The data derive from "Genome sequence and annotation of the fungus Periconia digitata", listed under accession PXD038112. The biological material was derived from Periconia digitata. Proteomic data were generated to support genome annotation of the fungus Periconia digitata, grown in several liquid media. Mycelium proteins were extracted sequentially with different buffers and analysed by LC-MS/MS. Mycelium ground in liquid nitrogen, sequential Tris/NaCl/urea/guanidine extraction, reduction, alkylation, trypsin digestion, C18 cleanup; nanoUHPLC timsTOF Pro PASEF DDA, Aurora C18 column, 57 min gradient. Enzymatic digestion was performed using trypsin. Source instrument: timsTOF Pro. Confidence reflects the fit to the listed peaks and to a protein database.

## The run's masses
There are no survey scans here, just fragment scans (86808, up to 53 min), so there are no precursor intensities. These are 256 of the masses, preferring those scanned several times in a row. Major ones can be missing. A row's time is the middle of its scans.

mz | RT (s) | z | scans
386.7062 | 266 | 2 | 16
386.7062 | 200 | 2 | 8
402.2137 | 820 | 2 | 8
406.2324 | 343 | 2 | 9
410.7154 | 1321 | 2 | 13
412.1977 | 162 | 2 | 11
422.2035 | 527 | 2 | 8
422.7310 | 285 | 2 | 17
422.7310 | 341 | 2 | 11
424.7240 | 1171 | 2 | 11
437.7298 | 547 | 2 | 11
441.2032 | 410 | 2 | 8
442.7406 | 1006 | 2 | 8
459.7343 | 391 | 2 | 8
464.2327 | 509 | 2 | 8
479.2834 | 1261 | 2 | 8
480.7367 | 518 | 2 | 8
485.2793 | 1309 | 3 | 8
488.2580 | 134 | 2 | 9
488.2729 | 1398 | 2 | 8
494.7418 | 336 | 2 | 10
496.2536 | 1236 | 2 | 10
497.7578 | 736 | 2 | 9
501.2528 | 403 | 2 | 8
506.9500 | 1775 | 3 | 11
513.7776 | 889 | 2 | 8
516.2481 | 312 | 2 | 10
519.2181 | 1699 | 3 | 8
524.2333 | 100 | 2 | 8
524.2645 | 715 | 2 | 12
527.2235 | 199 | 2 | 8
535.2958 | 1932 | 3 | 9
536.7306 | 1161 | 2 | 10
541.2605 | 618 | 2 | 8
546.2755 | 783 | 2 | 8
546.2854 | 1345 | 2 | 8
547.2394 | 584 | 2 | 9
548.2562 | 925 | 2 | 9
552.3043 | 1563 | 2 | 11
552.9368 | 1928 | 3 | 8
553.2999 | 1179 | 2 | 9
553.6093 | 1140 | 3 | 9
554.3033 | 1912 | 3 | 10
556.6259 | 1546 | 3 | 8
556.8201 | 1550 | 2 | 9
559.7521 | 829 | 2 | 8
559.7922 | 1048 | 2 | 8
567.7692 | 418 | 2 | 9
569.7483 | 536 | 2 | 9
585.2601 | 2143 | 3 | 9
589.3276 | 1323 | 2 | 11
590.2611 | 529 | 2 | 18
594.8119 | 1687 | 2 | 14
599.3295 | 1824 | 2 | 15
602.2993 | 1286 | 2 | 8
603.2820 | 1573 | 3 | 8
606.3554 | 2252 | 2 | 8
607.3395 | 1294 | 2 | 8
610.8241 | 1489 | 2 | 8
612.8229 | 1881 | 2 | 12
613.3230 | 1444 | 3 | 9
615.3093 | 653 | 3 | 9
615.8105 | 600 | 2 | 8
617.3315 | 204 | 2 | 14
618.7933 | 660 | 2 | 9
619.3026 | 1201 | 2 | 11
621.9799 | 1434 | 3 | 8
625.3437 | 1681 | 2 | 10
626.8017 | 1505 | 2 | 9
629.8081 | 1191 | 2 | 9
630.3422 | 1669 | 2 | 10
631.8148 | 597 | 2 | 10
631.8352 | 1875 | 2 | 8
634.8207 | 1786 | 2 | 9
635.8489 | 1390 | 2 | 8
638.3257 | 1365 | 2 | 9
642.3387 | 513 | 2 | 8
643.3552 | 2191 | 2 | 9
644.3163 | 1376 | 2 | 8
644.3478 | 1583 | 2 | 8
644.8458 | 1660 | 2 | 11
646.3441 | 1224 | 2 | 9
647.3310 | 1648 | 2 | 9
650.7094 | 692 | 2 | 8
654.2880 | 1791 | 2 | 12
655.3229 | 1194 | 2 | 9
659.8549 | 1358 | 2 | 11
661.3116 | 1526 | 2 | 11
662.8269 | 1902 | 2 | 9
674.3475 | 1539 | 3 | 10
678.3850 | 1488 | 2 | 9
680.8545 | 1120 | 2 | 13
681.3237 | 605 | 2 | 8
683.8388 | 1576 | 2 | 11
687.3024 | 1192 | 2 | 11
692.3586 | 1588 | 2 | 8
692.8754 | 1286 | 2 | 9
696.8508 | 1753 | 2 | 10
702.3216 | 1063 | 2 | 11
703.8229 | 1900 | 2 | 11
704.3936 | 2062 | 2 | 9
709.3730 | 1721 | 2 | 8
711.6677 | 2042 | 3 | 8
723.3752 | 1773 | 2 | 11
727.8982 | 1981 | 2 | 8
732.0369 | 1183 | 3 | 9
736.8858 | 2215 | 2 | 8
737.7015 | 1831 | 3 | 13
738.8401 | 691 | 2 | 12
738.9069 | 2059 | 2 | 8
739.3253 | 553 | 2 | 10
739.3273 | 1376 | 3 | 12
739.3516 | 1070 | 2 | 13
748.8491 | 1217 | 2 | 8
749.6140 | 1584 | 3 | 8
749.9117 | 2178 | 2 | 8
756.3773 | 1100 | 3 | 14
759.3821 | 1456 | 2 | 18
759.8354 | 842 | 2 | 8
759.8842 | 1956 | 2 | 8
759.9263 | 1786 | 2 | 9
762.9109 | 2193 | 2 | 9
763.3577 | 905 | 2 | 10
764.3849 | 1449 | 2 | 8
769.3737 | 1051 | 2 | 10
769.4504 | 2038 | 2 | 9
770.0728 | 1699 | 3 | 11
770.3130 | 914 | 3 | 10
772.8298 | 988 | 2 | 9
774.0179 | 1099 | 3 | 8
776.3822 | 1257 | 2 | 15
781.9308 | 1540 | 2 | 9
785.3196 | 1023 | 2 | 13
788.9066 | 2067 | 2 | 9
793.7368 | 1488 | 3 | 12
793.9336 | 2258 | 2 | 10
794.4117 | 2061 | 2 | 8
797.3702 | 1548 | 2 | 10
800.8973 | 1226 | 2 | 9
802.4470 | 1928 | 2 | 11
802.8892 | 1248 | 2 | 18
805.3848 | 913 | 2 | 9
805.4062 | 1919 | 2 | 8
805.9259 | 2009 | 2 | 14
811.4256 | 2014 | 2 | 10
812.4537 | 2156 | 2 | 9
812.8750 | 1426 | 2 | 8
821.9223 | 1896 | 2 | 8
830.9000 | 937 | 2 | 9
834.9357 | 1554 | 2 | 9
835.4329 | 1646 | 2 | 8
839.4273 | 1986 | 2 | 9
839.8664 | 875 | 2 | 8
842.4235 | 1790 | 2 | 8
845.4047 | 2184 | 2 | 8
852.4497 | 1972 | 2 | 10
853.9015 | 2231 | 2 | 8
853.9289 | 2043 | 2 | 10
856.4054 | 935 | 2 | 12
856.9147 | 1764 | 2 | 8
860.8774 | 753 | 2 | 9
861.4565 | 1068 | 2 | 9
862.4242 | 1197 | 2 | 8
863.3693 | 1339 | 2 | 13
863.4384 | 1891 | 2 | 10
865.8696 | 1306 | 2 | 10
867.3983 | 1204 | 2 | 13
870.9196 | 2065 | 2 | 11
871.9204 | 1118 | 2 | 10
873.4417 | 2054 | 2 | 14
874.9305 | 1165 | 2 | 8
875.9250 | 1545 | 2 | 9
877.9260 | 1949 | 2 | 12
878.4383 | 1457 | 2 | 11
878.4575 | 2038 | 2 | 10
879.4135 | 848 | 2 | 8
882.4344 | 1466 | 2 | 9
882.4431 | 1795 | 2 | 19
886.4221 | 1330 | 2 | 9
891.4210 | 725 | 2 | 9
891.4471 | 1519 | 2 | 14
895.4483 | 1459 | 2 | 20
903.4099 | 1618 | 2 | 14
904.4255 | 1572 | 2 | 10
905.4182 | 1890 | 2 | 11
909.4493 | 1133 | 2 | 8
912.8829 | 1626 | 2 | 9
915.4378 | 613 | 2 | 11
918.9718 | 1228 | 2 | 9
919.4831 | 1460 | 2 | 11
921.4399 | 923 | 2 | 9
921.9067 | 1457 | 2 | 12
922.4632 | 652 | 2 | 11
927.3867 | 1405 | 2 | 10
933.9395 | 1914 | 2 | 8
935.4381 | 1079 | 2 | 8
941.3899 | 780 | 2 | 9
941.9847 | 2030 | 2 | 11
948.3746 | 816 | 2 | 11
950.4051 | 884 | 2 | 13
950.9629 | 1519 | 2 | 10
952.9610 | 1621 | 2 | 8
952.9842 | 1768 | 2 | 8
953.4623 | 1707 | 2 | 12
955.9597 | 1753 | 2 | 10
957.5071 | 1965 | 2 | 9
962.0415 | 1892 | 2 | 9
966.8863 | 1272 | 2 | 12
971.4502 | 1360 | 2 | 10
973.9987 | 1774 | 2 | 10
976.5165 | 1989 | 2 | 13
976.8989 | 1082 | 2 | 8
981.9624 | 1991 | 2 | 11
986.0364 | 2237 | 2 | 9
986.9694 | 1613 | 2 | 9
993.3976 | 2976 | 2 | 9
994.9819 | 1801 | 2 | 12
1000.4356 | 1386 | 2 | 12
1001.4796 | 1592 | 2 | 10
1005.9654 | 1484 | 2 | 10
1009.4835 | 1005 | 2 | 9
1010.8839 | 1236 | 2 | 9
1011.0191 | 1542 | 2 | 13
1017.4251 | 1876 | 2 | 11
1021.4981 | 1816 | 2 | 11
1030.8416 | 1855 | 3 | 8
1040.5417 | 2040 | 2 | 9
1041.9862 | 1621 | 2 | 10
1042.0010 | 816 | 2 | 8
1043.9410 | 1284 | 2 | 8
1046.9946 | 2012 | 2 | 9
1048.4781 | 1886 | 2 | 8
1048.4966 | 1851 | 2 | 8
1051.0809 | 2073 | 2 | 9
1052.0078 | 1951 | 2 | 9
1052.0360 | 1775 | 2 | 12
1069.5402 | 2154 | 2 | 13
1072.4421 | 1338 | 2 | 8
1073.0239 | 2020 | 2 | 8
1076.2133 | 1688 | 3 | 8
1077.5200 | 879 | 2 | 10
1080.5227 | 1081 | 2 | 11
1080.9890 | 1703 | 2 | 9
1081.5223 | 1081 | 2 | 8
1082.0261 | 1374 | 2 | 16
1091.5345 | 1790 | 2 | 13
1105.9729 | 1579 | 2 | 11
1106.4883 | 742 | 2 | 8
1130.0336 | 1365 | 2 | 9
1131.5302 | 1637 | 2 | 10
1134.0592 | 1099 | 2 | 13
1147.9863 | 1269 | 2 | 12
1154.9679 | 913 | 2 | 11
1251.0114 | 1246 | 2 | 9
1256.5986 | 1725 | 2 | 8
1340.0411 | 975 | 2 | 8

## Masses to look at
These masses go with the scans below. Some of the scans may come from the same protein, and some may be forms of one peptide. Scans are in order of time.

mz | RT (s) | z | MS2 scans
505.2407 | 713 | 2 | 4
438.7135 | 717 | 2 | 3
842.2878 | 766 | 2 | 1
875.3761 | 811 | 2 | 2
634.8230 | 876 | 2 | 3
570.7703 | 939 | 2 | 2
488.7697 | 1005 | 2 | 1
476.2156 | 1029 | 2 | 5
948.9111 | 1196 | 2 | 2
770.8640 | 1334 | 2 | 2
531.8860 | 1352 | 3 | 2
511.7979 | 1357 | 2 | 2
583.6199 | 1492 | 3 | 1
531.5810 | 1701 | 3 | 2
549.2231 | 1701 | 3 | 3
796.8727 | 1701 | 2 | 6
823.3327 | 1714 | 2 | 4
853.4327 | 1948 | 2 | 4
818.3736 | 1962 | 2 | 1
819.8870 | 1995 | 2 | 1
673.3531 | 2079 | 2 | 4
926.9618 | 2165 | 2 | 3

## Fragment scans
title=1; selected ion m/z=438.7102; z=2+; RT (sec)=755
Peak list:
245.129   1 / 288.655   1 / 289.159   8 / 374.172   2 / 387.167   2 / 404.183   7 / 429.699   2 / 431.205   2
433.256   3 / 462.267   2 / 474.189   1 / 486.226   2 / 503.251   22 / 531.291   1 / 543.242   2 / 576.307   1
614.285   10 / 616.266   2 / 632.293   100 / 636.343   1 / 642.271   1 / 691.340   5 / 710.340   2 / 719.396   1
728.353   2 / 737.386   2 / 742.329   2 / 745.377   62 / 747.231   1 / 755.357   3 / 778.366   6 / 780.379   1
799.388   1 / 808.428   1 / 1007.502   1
Identified fragments: no assignments
Best match: no peptide assigned

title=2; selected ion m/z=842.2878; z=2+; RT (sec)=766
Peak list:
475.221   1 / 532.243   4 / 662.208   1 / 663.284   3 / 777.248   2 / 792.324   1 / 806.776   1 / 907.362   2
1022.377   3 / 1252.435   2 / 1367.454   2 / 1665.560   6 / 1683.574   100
Identified fragments: y5+ at 475.221, y6+ at 532.243, b7+ at 662.208, y7+ at 663.284, y8+ at 792.324, y16++ at 806.776, y9+ at 907.362, y10+ at 1022.377, y12+ at 1252.435, y13+ at 1367.454, prec+ at 1683.574
Best match: AGGMDDDDDEMGGGGER
Confidence: very strong
Runners-up: nothing close
Protein: Uncharacterized protein (PDIGIT_LOCUS2199, A0A9W4U3C0)

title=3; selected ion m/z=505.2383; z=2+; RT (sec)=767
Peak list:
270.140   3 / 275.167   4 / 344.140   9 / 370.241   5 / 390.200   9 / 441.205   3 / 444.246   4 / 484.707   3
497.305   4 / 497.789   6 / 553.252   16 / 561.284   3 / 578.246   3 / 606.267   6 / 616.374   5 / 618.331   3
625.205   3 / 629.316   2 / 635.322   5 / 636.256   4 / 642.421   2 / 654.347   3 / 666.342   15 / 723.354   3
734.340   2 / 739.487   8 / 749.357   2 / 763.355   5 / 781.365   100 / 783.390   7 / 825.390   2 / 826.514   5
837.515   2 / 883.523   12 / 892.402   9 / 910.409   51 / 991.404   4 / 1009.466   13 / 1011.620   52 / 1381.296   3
Identified fragments: y2+ at 275.167, b3+ at 344.140, y3+ at 390.200, y4+ at 553.252, y5+ at 666.342, y6-H2O+ at 763.355, y6+ at 781.365, y7-H2O+ at 892.402, y7+ at 910.409
Best match: VEDLYDQK
Confidence: very strong
Runners-up: nothing close
Protein: THIF-type NAD/FAD binding fold domain-containing protein (PDIGIT_LOCUS7589, A0A9W4UHQ6)

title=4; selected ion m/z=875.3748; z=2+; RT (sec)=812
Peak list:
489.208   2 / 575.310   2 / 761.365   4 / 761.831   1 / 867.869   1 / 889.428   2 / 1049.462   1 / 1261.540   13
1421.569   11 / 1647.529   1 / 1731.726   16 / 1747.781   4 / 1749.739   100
Identified fragments: b4+ at 489.208, y5+ at 575.310, y7+ at 761.365, y8+ at 889.428, y9+ at 1049.462, y11+ at 1261.540, y12+ at 1421.569, prec+ at 1749.739
Best match: QTVC(+57.02)PDC(+57.02)QGEGETIR
Confidence: strong
Runners-up: nothing close
Protein: Uncharacterized protein (PDIGIT_LOCUS2199, A0A9W4U3C0)

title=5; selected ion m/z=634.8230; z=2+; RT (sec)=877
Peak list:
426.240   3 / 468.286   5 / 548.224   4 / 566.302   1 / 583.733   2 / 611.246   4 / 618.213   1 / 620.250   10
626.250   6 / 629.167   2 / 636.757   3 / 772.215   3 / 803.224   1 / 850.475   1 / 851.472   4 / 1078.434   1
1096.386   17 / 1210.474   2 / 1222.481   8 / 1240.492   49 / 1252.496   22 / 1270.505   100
Identified fragments: no assignments
Best match: none found

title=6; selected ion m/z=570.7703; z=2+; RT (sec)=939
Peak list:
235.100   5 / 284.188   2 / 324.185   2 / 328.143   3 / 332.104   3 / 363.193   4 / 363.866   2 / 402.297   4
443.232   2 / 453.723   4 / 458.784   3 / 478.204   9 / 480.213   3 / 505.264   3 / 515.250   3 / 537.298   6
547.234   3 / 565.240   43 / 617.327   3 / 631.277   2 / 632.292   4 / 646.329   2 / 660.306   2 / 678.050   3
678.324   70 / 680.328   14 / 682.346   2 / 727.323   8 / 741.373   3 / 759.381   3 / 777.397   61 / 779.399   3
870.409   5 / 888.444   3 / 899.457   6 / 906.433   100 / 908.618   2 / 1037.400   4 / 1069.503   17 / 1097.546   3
Identified fragments: y3+ at 363.193, y8++ at 453.723, internal-YEVL at 505.264, y5-H2O+ at 547.234, y5+ at 565.240, y6+ at 678.324, y7-H2O+ at 759.381, y7+ at 777.397, y8-H2O+ at 888.444, y8+ at 906.433, y9+ at 1069.503
Best match: AYEVLSDSEK
Confidence: very strong
Runners-up: nothing close
Protein: Uncharacterized protein (PDIGIT_LOCUS2199, A0A9W4U3C0)

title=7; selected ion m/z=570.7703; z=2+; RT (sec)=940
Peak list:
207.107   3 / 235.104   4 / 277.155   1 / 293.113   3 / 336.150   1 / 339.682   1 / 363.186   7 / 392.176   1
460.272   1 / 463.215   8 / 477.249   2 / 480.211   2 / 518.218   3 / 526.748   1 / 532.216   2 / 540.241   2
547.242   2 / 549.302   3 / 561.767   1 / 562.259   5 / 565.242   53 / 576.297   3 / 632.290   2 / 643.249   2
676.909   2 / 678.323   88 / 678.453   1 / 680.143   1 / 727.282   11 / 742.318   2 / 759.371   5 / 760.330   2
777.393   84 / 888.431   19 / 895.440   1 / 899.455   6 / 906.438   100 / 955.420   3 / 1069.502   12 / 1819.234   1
The same precursor as scan 6 and at about the same time. Shared peaks include scan 6's y3+, y5+, y6+, y7+, y8+ and y9+.
Identified fragments: b2+ at 235.104, internal-YE at 293.113, a3+ at 336.150, y3+ at 363.186, internal-YEV at 392.176, b4+ at 463.215, y9-NH3++ at 526.748, y5-H2O+ at 547.242, prec-H2O++ at 561.767, prec-NH3++ at 562.259, y5+ at 565.242, b5+ at 576.297, y6+ at 678.323, y7-H2O+ at 759.371, y7+ at 777.393, y8-H2O+ at 888.431, y8+ at 906.438, y9+ at 1069.502
Best match: AYEVLSDSEK
Confidence: very strong
Runners-up: nothing close
Protein: Uncharacterized protein (PDIGIT_LOCUS2199, A0A9W4U3C0)

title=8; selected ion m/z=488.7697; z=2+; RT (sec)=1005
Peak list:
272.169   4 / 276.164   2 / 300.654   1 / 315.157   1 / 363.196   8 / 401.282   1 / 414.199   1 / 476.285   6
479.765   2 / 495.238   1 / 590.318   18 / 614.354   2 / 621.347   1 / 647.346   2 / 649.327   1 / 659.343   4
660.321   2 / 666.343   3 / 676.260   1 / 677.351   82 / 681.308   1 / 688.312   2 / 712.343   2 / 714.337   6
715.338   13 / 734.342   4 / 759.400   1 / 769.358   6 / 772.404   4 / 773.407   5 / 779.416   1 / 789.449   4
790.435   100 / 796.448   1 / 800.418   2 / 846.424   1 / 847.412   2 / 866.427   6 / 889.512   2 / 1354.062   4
Identified fragments: y2+ at 276.164, y3+ at 363.196, y4+ at 476.285, prec-H2O++ at 479.765, y5+ at 590.318, b6+ at 614.354, y6-H2O+ at 659.343, y6-NH3+ at 660.321, y6+ at 677.351, y7-NH3+ at 773.407, y7+ at 790.435, y8+ at 889.512
Best match: SVISNLSTR
Confidence: very strong
Runners-up: nothing close
Protein: THIF-type NAD/FAD binding fold domain-containing protein (PDIGIT_LOCUS7589, A0A9W4UHQ6)

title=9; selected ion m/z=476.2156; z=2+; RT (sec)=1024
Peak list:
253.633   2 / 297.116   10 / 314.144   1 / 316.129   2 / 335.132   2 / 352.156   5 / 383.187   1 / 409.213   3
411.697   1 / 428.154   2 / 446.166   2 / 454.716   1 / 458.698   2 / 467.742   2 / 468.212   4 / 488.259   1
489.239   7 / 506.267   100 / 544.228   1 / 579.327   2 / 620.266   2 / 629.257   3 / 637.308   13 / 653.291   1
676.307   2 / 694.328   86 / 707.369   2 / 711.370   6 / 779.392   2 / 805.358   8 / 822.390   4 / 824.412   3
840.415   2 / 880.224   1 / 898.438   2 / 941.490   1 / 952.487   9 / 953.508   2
Identified fragments: b3-H2O+ at 297.116, internal-MPS at 316.129, y3+ at 409.213, y7++ at 411.697, b4-H2O+ at 428.154, b4+ at 446.166, y4-H2O+ at 488.259, y4-NH3+ at 489.239, y4+ at 506.267, y5+ at 637.308, y6+ at 694.328, y7-NH3+ at 805.358, y7+ at 822.390
Best match: EQGMPSFR
Confidence: very strong
Runners-up: nothing close
Protein: Uncharacterized protein (PDIGIT_LOCUS2199, A0A9W4U3C0)

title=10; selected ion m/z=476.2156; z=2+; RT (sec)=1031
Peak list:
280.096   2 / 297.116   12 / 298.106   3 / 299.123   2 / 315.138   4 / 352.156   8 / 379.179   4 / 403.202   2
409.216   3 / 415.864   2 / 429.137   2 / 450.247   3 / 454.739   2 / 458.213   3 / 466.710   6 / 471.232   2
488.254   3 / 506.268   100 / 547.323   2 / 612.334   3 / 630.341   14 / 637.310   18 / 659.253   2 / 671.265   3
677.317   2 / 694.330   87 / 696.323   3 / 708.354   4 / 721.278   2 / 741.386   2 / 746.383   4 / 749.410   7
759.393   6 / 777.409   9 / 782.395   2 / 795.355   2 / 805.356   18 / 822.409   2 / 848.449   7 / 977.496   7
The same precursor as scan 9 and at about the same time. The peaks in common include scan 9's y3+, y4+, y5+ and y6+.
Identified fragments: b3-H2O+ at 297.116, b3-NH3+ at 298.106, y3+ at 409.216, b4-NH3+ at 429.137, y4-H2O+ at 488.254, y4+ at 506.268, y5+ at 637.310, y6+ at 694.330, y7-NH3+ at 805.356
Best match: EQGMPSFR
Confidence: very strong
Runners-up: nothing close
Protein: Uncharacterized protein (PDIGIT_LOCUS2199, A0A9W4U3C0)

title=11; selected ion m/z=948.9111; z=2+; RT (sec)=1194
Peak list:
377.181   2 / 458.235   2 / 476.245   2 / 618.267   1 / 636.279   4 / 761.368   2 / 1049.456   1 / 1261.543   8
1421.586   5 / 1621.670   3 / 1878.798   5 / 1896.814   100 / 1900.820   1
Relative to scan 4, this peptide measures about 147.07 Da heavier. The peaks in common include scan 4's y7+, y9+, y11+ and y12+. Moved by the same mass: that scan's b4+ to 636.279 (b5+ here).
Identified fragments: b3+ at 377.181, b4-H2O+ at 458.235, b4+ at 476.245, b5-H2O+ at 618.267, b5+ at 636.279, y7+ at 761.368, y9+ at 1049.456, y11+ at 1261.543, y12+ at 1421.586, y14+ at 1621.670, prec+ at 1896.814
Best match: FQTVC(+57.02)PDC(+57.02)QGEGETIR
Confidence: strong
Runners-up: nothing close
Protein: Uncharacterized protein (PDIGIT_LOCUS2199, A0A9W4U3C0)

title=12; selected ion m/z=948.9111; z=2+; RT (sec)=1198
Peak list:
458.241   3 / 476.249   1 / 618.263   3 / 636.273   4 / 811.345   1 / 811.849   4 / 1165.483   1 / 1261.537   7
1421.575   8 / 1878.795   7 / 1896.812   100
The same precursor as scan 11 and at about the same time. Recurring here: that scan's b4+, b5+, y11+ and y12+.
Identified fragments: b4-H2O+ at 458.241, b4+ at 476.249, b5-H2O+ at 618.263, b5+ at 636.273, y14++ at 811.345, y11+ at 1261.537, y12+ at 1421.575, prec+ at 1896.812
Best match: FQTVC(+57.02)PDC(+57.02)QGEGETIR
Confidence: weak
Runners-up: nothing close
Protein: Uncharacterized protein (PDIGIT_LOCUS2199, A0A9W4U3C0), if the peptide is right

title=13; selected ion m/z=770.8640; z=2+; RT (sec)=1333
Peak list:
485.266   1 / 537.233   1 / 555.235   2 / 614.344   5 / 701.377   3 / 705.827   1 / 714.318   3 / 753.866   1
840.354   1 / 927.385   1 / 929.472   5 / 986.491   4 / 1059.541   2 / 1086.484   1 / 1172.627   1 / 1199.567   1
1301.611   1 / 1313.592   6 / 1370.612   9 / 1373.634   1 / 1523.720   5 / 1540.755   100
Identified fragments: b6-H2O+ at 537.233, b6+ at 555.235, y5+ at 614.344, y6+ at 701.377, y14++ at 714.318, b9+ at 840.354, b10+ at 927.385, y8+ at 929.472, y9+ at 986.491, y12+ at 1313.592, y13+ at 1370.612
Best match: IGGPDDGPMSPEQIK
Confidence: very strong
Runners-up: nothing close
Protein: Uncharacterized protein (PDIGIT_LOCUS2199, A0A9W4U3C0)

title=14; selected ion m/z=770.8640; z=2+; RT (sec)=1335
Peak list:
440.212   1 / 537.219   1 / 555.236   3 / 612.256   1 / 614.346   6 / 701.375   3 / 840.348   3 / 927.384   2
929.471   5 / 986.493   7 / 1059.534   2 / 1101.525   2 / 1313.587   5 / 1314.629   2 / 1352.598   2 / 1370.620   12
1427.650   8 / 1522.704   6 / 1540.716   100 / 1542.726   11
The same precursor as scan 13 and at about the same time. The peaks in common include that scan's b9+, b10+, y5+, y6+, y8+, y9+, y12+ and y13+.
Identified fragments: b5+ at 440.212, b6-H2O+ at 537.219, b6+ at 555.236, b7+ at 612.256, y5+ at 614.346, y6+ at 701.375, b9+ at 840.348, b10+ at 927.384, y8+ at 929.471, y9+ at 986.493, y10+ at 1101.525, y12+ at 1313.587, y13-H2O+ at 1352.598, y13+ at 1370.620, y14+ at 1427.650, prec+ at 1540.716
Best match: IGGPDDGPMSPEQIK
Confidence: very strong
Runners-up: nothing close
Protein: Uncharacterized protein (PDIGIT_LOCUS2199, A0A9W4U3C0)

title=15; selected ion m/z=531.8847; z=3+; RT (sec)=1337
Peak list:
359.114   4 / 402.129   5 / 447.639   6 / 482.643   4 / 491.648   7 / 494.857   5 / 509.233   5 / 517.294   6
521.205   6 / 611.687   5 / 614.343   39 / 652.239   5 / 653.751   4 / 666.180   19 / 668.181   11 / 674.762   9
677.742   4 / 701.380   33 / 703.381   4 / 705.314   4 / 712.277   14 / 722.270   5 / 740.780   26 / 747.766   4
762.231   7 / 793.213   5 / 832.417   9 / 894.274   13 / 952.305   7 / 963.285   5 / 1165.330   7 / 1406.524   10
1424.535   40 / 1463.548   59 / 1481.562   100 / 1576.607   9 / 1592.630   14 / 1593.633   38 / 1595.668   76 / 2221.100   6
Identified fragments: y4+ at 517.294, y5+ at 614.343, y12-H2O++ at 674.762, y6+ at 701.380, y13++ at 712.277, y14++ at 740.780, b8+ at 762.231, y7+ at 832.417, y13-NH3+ at 1406.524, y14-NH3+ at 1463.548, prec+ at 1593.633
Best match: IGGPDDGPMSPEQIK + an iron(III) ion in place of three protons (+52.911 Da) (site open)
Confidence: weak
Runners-up: nothing close
Protein: Uncharacterized protein (PDIGIT_LOCUS2199, A0A9W4U3C0), if the peptide is right

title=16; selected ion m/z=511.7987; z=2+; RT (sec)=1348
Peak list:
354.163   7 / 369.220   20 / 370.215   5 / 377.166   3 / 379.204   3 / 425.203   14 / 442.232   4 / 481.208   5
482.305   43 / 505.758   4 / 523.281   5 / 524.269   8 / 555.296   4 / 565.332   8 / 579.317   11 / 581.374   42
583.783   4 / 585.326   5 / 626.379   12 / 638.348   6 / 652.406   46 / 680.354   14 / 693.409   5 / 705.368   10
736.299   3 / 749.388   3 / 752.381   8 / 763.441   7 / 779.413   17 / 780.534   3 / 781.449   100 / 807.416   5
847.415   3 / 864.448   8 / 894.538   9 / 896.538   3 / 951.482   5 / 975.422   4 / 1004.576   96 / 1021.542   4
Identified fragments: b3-NH3+ at 354.163, y3+ at 369.220, b4-NH3+ at 425.203, b4+ at 442.232, y4+ at 482.305, b5-H2O+ at 523.281, b5-NH3+ at 524.269, y5+ at 581.374, y6+ at 652.406, y7-H2O+ at 763.441, y7+ at 781.449, y8+ at 894.538
Best match: QLEAVLPPR
Confidence: very strong
Runners-up: nothing close
Protein: Uncharacterized protein (PDIGIT_LOCUS2199, A0A9W4U3C0)

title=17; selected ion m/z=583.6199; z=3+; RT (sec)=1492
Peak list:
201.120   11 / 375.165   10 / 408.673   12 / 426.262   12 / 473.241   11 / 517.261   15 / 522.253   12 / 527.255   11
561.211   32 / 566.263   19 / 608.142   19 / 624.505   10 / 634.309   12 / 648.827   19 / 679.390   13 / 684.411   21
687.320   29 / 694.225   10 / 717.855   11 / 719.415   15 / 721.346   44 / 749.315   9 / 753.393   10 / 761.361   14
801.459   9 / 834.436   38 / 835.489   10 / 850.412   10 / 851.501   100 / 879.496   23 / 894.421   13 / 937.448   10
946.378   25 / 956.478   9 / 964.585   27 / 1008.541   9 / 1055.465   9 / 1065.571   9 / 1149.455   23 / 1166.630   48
Identified fragments: a2+ at 201.120, b7++ at 408.673, y5+ at 634.309, y11++ at 648.827, b6+ at 687.320, y6+ at 721.346, y7+ at 834.436
Best match: DLSHAYEVLSDSEKR
Confidence: strong
Runners-up: nothing close
Protein: Uncharacterized protein (PDIGIT_LOCUS2199, A0A9W4U3C0)

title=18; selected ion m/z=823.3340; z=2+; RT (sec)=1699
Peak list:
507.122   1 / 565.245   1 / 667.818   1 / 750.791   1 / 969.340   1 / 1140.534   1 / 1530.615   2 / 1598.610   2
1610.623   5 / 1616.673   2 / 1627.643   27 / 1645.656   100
Identified fragments: y5+ at 565.245, y13+ at 1530.615, prec+ at 1645.656
Best match: DLSHAYEVLSDSEK, carrying an iron(III) ion in place of three protons (+52.911 Da) at an undetermined site
Confidence: weak
Runners-up: nothing close
Protein: Uncharacterized protein (PDIGIT_LOCUS2199, A0A9W4U3C0), if the peptide is right

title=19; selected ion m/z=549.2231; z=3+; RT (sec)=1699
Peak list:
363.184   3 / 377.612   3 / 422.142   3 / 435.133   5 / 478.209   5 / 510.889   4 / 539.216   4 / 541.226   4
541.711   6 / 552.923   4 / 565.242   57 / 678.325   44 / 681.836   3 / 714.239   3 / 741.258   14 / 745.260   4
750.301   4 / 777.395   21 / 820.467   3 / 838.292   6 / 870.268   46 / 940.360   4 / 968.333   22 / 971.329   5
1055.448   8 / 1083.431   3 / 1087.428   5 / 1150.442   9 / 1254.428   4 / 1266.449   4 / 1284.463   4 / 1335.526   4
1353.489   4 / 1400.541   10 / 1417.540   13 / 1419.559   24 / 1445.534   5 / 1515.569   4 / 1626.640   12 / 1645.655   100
Identified fragments: y3+ at 363.184, b7++ at 435.133, y4+ at 478.209, y5+ at 565.242, y6+ at 678.325, b13-H2O++ at 741.258, y7+ at 777.395, b8+ at 968.333, b10-H2O+ at 1150.442, y12+ at 1417.540, prec+ at 1645.655
Best match: DLSHAYEVLSDSEK with an iron(III) ion in place of three protons (+52.911 Da) (unlocalised)
Confidence: weak
Runners-up: nothing close
Protein: Uncharacterized protein (PDIGIT_LOCUS2199, A0A9W4U3C0), if the peptide is right

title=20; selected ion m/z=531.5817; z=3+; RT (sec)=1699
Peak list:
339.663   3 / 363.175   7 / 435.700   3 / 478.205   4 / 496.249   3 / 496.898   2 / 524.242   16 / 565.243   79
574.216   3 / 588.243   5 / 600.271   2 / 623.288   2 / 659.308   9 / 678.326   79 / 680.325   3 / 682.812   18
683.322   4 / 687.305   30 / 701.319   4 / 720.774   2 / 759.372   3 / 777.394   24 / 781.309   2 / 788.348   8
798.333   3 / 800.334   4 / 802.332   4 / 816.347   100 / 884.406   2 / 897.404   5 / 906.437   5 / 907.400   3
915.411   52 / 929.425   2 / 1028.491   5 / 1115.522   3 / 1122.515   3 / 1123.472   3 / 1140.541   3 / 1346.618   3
Against scan 17, the neutral mass is about 156.11 Da lighter. The peaks in common include that scan's b6+. Moved by the same mass: scan 17's y5+ to 478.205 (y4+ here), y6+ to 565.243 (y5+ here), y7+ to 678.326 (y6+ here).
Identified fragments: y6++ at 339.663, y4+ at 478.205, a5+ at 496.249, b5+ at 524.242, y5+ at 565.243, b12++ at 659.308, y6+ at 678.326, y12++ at 682.812, b6+ at 687.305, y7-H2O+ at 759.372, y7+ at 777.394, a7+ at 788.348, b7-H2O+ at 798.333, b7+ at 816.347, b8-H2O+ at 897.404, y8+ at 906.437, b8+ at 915.411, b9+ at 1028.491, b10+ at 1115.522, y10-H2O+ at 1122.515, y10+ at 1140.541, y12-H2O+ at 1346.618
Best match: DLSHAYEVLSDSEK
Confidence: very strong
Runners-up: nothing close
Protein: Uncharacterized protein (PDIGIT_LOCUS2199, A0A9W4U3C0)

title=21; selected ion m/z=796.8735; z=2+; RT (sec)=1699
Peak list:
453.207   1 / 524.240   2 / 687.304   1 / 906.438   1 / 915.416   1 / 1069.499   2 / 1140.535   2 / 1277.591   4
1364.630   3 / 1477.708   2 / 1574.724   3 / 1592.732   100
Same neutral mass as scan 20, at another charge and at about the same time. The peaks in common include that scan's b5+, b6+, b8+, y8+ and y10+.
Identified fragments: b4+ at 453.207, b5+ at 524.240, b6+ at 687.304, y8+ at 906.438, b8+ at 915.416, y9+ at 1069.499, y10+ at 1140.535, y11+ at 1277.591, y12+ at 1364.630, y13+ at 1477.708, prec+ at 1592.732
Best match: DLSHAYEVLSDSEK
Confidence: very strong
Runners-up: nothing close
Protein: Uncharacterized protein (PDIGIT_LOCUS2199, A0A9W4U3C0)

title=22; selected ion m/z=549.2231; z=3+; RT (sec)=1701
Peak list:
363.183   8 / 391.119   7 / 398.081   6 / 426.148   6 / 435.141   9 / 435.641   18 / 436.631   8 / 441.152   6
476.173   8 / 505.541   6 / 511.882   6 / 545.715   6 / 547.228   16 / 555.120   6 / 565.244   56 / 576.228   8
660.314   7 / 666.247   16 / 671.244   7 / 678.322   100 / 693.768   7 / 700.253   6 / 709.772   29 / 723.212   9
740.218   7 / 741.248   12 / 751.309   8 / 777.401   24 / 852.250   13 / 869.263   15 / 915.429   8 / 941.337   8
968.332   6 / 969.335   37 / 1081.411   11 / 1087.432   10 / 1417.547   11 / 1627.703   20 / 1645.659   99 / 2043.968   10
Identified fragments: y3+ at 363.183, b7++ at 435.141, y5-H2O+ at 547.228, y5+ at 565.244, y6-H2O+ at 660.314, y6+ at 678.322, y7+ at 777.401, b7+ at 869.263, y8-H2O+ at 941.337, b8+ at 968.332, b9+ at 1081.411, y12+ at 1417.547, prec+ at 1645.659
Best match: DLSHAYEVLSDSEK and an iron(III) ion in place of three protons (+52.911 Da), position not fixed by the fragments
Confidence: weak
Runners-up: nothing close
Protein: Uncharacterized protein (PDIGIT_LOCUS2199, A0A9W4U3C0), if the peptide is right

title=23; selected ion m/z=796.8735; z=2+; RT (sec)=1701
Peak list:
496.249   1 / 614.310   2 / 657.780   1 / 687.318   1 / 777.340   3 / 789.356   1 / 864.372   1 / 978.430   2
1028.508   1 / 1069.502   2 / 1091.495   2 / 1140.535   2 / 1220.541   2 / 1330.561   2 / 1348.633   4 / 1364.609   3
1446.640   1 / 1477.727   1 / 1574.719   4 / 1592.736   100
Same precursor as scan 21 and at about the same time. Shared peaks include that scan's b6+, y9+, y10+, y12+ and y13+.
Identified fragments: b6+ at 687.318, b9+ at 1028.508, y9+ at 1069.502, y10+ at 1140.535, y12+ at 1364.609, b13+ at 1446.640, y13+ at 1477.727, prec+ at 1592.736
Best match: DLSHAYEVLSDSEK
Confidence: strong
Runners-up: nothing close
Protein: Uncharacterized protein (PDIGIT_LOCUS2199, A0A9W4U3C0)

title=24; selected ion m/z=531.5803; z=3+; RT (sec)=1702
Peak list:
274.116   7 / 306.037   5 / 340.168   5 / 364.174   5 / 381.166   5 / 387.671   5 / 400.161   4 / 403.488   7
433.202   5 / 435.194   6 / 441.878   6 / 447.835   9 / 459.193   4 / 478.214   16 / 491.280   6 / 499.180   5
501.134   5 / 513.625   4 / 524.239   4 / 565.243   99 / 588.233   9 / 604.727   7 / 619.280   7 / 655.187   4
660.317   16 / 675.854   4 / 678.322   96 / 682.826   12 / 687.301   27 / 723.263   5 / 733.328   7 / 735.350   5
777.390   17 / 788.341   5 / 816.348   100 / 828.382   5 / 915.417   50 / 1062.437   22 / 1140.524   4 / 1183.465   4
The same precursor as scan 20 and at about the same time. Recurring here: scan 20's b7+, b8+, y4+, y5+, y6+, y7+, y10+ and y12++.
Identified fragments: y5-H2O++ at 274.116, b4-H2O+ at 435.194, internal-SHAY at 459.193, y4+ at 478.214, b5+ at 524.239, y5+ at 565.243, y6-H2O+ at 660.317, y6+ at 678.322, y12++ at 682.826, b6+ at 687.301, y7+ at 777.390, b7+ at 816.348, b8+ at 915.417, y10+ at 1140.524
Best match: DLSHAYEVLSDSEK
Confidence: very strong
Runners-up: nothing close
Protein: Uncharacterized protein (PDIGIT_LOCUS2199, A0A9W4U3C0)

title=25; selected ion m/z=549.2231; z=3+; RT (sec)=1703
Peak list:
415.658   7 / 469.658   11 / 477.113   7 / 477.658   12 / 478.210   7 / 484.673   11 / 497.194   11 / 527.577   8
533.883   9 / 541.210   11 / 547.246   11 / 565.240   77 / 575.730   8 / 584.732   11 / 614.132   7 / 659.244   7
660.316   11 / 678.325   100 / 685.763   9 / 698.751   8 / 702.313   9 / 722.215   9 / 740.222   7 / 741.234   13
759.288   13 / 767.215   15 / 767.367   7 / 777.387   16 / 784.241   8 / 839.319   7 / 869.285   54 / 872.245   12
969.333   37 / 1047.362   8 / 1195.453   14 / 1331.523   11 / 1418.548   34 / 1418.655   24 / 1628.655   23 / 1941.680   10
Identified fragments: y4+ at 478.210, b8++ at 484.673, b9++ at 541.210, y5-H2O+ at 547.246, y5+ at 565.240, b10-H2O++ at 575.730, b10++ at 584.732, y6-H2O+ at 660.316, y6+ at 678.325, b12++ at 685.763, b6-H2O+ at 722.215, b6+ at 740.222, y7+ at 777.387
Best match: DLSHAYEVLSDSEK with an iron(III) ion in place of three protons (+52.911 Da) (unlocalised)
Confidence: weak
Runners-up: nothing close
Protein: Uncharacterized protein (PDIGIT_LOCUS2199, A0A9W4U3C0), if the peptide is right

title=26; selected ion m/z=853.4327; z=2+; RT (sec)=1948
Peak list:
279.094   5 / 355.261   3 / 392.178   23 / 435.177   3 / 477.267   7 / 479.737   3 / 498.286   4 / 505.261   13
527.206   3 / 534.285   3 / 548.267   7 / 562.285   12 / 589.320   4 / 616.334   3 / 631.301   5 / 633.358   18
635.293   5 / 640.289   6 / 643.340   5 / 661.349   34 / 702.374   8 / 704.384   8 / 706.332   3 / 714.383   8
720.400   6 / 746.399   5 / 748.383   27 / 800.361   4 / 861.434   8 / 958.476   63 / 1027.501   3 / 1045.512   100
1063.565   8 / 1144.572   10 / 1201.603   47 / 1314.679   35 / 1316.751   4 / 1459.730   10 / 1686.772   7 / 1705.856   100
Identified fragments: b2+ at 279.094, b3+ at 392.178, a4+ at 477.267, y9++ at 479.737, b4+ at 505.261, a5+ at 534.285, b5+ at 562.285, a6+ at 633.358, b6-H2O+ at 643.340, b6+ at 661.349, y14++ at 714.383, y7+ at 746.399, b7+ at 748.383, y8+ at 861.434, y9+ at 958.476, y10-H2O+ at 1027.501, y10+ at 1045.512, y11+ at 1144.572, y12+ at 1201.603, y13+ at 1314.679, prec+ at 1705.856
Best match: YDILGVSPDASEAQLK
Confidence: very strong
Runners-up: nothing close
Protein: Uncharacterized protein (PDIGIT_LOCUS2199, A0A9W4U3C0)

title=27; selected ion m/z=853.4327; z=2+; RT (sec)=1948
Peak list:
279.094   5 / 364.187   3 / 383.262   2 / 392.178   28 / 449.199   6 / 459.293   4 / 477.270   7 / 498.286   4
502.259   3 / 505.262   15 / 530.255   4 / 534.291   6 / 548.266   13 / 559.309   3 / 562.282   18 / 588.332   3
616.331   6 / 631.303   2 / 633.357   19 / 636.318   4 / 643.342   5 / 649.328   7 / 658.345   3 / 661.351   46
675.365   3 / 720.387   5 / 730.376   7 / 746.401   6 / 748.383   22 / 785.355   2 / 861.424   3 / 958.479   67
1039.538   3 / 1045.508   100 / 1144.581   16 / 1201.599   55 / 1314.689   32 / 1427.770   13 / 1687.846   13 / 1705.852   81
The same precursor as scan 26 and at about the same time. The peaks in common include that scan's b7+, y7+, y8+, y9+, y10+, y11+, y12+ and y13+.
Identified fragments: b2+ at 279.094, a3+ at 364.187, internal-ILGV at 383.262, b3+ at 392.178, y4+ at 459.293, a4+ at 477.270, b4+ at 505.262, a5+ at 534.291, b5+ at 562.282, y5+ at 588.332, a6+ at 633.357, b6-H2O+ at 643.342, y13-NH3++ at 649.328, y6-NH3+ at 658.345, b6+ at 661.351, y6+ at 675.365, a7+ at 720.387, b7-H2O+ at 730.376, y7+ at 746.401, b7+ at 748.383, y8+ at 861.424, y9+ at 958.479, y10+ at 1045.508, y11+ at 1144.581, y12+ at 1201.599, y13+ at 1314.689, y14+ at 1427.770, prec+ at 1705.852
Best match: YDILGVSPDASEAQLK
Confidence: very strong
Runners-up: nothing close
Protein: Uncharacterized protein (PDIGIT_LOCUS2199, A0A9W4U3C0)

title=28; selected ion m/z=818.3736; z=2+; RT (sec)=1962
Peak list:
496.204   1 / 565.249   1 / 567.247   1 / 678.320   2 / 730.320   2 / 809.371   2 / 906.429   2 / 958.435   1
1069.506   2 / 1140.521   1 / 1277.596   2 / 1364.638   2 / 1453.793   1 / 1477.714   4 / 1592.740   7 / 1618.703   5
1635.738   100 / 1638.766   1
Against scan 21, this peptide measures about 43.00 Da heavier. Recurring here: scan 21's y8+, y9+, y10+, y11+, y12+ and y13+. Shifted by that mass: that scan's b5+ to 567.247, b6+ to 730.320, b8+ to 958.435.
Identified fragments: y5+ at 565.249, b5+ at 567.247, y6+ at 678.320, b6+ at 730.320, prec-H2O++ at 809.371, y8+ at 906.429, b8+ at 958.435, y9+ at 1069.506, y10+ at 1140.521, y11+ at 1277.596, y12+ at 1364.638, y13+ at 1477.714, prec+ at 1635.738
Best match: (+43.01)-DLSHAYEVLSDSEK
Confidence: strong
Runners-up: nothing close
Protein: Uncharacterized protein (PDIGIT_LOCUS2199, A0A9W4U3C0)

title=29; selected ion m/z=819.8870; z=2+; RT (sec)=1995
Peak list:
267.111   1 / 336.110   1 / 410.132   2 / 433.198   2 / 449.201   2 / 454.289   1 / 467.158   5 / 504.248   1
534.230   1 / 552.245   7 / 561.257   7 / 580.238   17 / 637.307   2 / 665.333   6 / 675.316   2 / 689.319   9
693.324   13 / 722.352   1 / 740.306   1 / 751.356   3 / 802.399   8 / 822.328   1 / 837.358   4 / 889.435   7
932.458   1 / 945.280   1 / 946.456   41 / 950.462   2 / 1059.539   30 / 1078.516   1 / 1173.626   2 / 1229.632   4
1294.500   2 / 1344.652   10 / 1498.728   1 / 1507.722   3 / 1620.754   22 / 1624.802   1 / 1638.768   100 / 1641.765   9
Identified fragments: a2+ at 267.111, b3+ at 410.132, y3+ at 433.198, internal-YDGI at 449.201, b4+ at 467.158, y4+ at 504.248, a5+ at 552.245, y5+ at 561.257, b5+ at 580.238, b6-H2O+ at 675.316, y6+ at 689.319, b6+ at 693.324, y7+ at 802.399, y8+ at 889.435, b9-H2O+ at 932.458, y9+ at 946.456, b9+ at 950.462, y10+ at 1059.539, b10+ at 1078.516, y12+ at 1229.632, y13+ at 1344.652, y14+ at 1507.722, prec+ at 1638.768
Best match: MYDGILGSLQGAEER
Confidence: very strong
Runners-up: nothing close
Protein: THIF-type NAD/FAD binding fold domain-containing protein (PDIGIT_LOCUS7589, A0A9W4UHQ6)

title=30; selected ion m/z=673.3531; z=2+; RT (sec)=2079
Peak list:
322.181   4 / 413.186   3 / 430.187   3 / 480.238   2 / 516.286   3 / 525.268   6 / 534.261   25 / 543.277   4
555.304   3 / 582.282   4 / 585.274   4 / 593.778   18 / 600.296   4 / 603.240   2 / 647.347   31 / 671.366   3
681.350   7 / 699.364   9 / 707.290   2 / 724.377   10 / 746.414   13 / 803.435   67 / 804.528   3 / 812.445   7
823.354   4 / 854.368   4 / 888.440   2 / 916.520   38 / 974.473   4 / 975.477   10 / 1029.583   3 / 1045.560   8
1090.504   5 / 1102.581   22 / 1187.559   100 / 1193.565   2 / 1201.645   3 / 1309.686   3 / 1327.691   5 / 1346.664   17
Identified fragments: y2+ at 322.181, b5+ at 430.187, b6-H2O+ at 525.268, y4+ at 534.261, b6+ at 543.277, b7-H2O+ at 582.282, b7+ at 600.296, y5+ at 647.347, a8+ at 671.366, b8-H2O+ at 681.350, b8+ at 699.364, y6+ at 746.414, y7+ at 803.435, b9+ at 812.445, y8+ at 916.520, y9+ at 1045.560, y10+ at 1102.581, y11+ at 1201.645
Best match: GSVGELGVLPDFR
Confidence: very strong
Runners-up: nothing close
Protein: THIF-type NAD/FAD binding fold domain-containing protein (PDIGIT_LOCUS7589, A0A9W4UHQ6)

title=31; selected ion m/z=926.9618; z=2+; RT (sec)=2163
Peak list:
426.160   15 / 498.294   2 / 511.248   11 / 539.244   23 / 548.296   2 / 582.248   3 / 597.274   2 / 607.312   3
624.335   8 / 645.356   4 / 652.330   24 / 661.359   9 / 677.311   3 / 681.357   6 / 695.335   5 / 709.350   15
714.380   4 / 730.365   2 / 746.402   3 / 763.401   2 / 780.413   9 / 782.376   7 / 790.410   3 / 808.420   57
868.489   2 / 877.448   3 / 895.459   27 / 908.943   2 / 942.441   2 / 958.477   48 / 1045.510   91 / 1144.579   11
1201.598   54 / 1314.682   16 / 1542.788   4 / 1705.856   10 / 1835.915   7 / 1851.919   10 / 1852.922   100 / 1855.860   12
Compared with scan 26, the neutral mass is about 147.06 Da heavier. Recurring here: that scan's y7+, y9+, y10+, y11+, y12+, y13+ and y14++. Shifted by that mass: scan 26's b2+ to 426.160 (b3+ here), b3+ to 539.244 (b4+ here), b4+ to 652.330 (b5+ here), b5+ to 709.350 (b6+ here), b6+ to 808.420 (b7+ here).
Identified fragments: b3+ at 426.160, a4+ at 511.248, b4+ at 539.244, a5+ at 624.335, b5+ at 652.330, a6+ at 681.357, b6+ at 709.350, y14++ at 714.380, y7+ at 746.402, b7-H2O+ at 790.410, b7+ at 808.420, b8-H2O+ at 877.448, b8+ at 895.459, y9+ at 958.477, y10+ at 1045.510, y11+ at 1144.579, y12+ at 1201.598, y13+ at 1314.682, y15+ at 1542.788, y16+ at 1705.856, prec+ at 1852.922
Best match: FYDILGVSPDASEAQLK
Confidence: very strong
Runners-up: nothing close
Protein: Uncharacterized protein (PDIGIT_LOCUS2199, A0A9W4U3C0)

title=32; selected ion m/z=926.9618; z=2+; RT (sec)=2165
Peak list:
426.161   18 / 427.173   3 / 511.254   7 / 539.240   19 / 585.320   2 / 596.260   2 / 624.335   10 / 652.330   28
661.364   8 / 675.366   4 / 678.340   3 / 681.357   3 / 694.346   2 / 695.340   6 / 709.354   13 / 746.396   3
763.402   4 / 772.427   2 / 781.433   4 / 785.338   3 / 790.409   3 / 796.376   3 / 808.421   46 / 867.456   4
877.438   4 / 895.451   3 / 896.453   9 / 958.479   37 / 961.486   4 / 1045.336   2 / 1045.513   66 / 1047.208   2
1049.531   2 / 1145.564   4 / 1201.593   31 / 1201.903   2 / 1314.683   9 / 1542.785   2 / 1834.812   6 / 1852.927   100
The same precursor as scan 31 and at about the same time. Recurring here: scan 31's b7+, b8+, y7+, y9+, y10+, y12+, y13+ and y15+.
Identified fragments: b3+ at 426.161, a4+ at 511.254, b4+ at 539.240, a5+ at 624.335, b5+ at 652.330, y6+ at 675.366, a6+ at 681.357, b6+ at 709.354, y7+ at 746.396, y15-NH3++ at 763.402, b7-H2O+ at 790.409, b7+ at 808.421, a8+ at 867.456, b8-H2O+ at 877.438, b8+ at 895.451, y9+ at 958.479, y10+ at 1045.513, y12+ at 1201.593, y13+ at 1314.683, y15+ at 1542.785, prec+ at 1852.927
Best match: FYDILGVSPDASEAQLK
Confidence: very strong
Runners-up: nothing close
Protein: Uncharacterized protein (PDIGIT_LOCUS2199, A0A9W4U3C0)

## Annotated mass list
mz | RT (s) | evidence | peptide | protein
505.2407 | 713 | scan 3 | VEDLYDQK | THIF-type NAD/FAD binding fold domain-containing protein (A0A9W4UHQ6)
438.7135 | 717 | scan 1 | unknown | -
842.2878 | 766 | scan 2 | AGGMDDDDDEMGGGGER | Uncharacterized protein (A0A9W4U3C0)
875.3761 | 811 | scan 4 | QTVC(+57.02)PDC(+57.02)QGEGETIR | Uncharacterized protein (A0A9W4U3C0)
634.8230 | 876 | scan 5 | unknown | -
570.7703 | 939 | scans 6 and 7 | AYEVLSDSEK | Uncharacterized protein (A0A9W4U3C0)
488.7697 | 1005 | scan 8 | SVISNLSTR | THIF-type NAD/FAD binding fold domain-containing protein (A0A9W4UHQ6)
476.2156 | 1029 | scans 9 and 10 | EQGMPSFR | Uncharacterized protein (A0A9W4U3C0)
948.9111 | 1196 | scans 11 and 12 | FQTVC(+57.02)PDC(+57.02)QGEGETIR | Uncharacterized protein (A0A9W4U3C0)
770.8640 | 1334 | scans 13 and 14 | IGGPDDGPMSPEQIK | Uncharacterized protein (A0A9W4U3C0)
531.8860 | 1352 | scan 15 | IGGPDDGPMSPEQIK and an iron(III) ion in place of three protons (+52.911 Da), position not fixed by the fragments (only a guess) | Uncharacterized protein (A0A9W4U3C0), if the peptide is right
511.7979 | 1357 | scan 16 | QLEAVLPPR | Uncharacterized protein (A0A9W4U3C0)
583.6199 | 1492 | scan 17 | DLSHAYEVLSDSEKR | Uncharacterized protein (A0A9W4U3C0)
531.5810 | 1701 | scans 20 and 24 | DLSHAYEVLSDSEK | Uncharacterized protein (A0A9W4U3C0)
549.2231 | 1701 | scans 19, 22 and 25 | DLSHAYEVLSDSEK with an iron(III) ion in place of three protons (+52.911 Da); the site is not settled (only a guess) | Uncharacterized protein (A0A9W4U3C0), if the peptide is right
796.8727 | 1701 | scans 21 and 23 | DLSHAYEVLSDSEK | Uncharacterized protein (A0A9W4U3C0)
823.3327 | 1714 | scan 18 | DLSHAYEVLSDSEK plus an iron(III) ion in place of three protons (+52.911 Da), site not determined (only a guess) | Uncharacterized protein (A0A9W4U3C0), if the peptide is right
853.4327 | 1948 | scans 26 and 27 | YDILGVSPDASEAQLK | Uncharacterized protein (A0A9W4U3C0)
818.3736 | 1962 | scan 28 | (+43.01)-DLSHAYEVLSDSEK | Uncharacterized protein (A0A9W4U3C0)
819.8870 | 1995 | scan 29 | MYDGILGSLQGAEER | THIF-type NAD/FAD binding fold domain-containing protein (A0A9W4UHQ6)
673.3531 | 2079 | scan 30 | GSVGELGVLPDFR | THIF-type NAD/FAD binding fold domain-containing protein (A0A9W4UHQ6)
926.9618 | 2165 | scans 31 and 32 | FYDILGVSPDASEAQLK | Uncharacterized protein (A0A9W4U3C0)

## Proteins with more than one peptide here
- Scans 2, 4, 6, 7, 9, 10, 11, 13, 14, 16, 17, 20, 21, 23, 24, 26, 27, 28, 31 and 32: 11 peptides of Uncharacterized protein (PDIGIT_LOCUS2199, A0A9W4U3C0). These scans cover residues 7-23, 50-64, 188-203, 320-327, 346-369 and 403-419 of its 425 residues. Scans 12, 15, 18, 19, 22 and 25 may belong here too.
- Scans 3, 8, 29 and 30: 4 peptides of THIF-type NAD/FAD binding fold domain-containing protein (PDIGIT_LOCUS7589, A0A9W4UHQ6). These scans cover residues 314-326, 368-382, 415-423 and 476-483 of its 502 residues.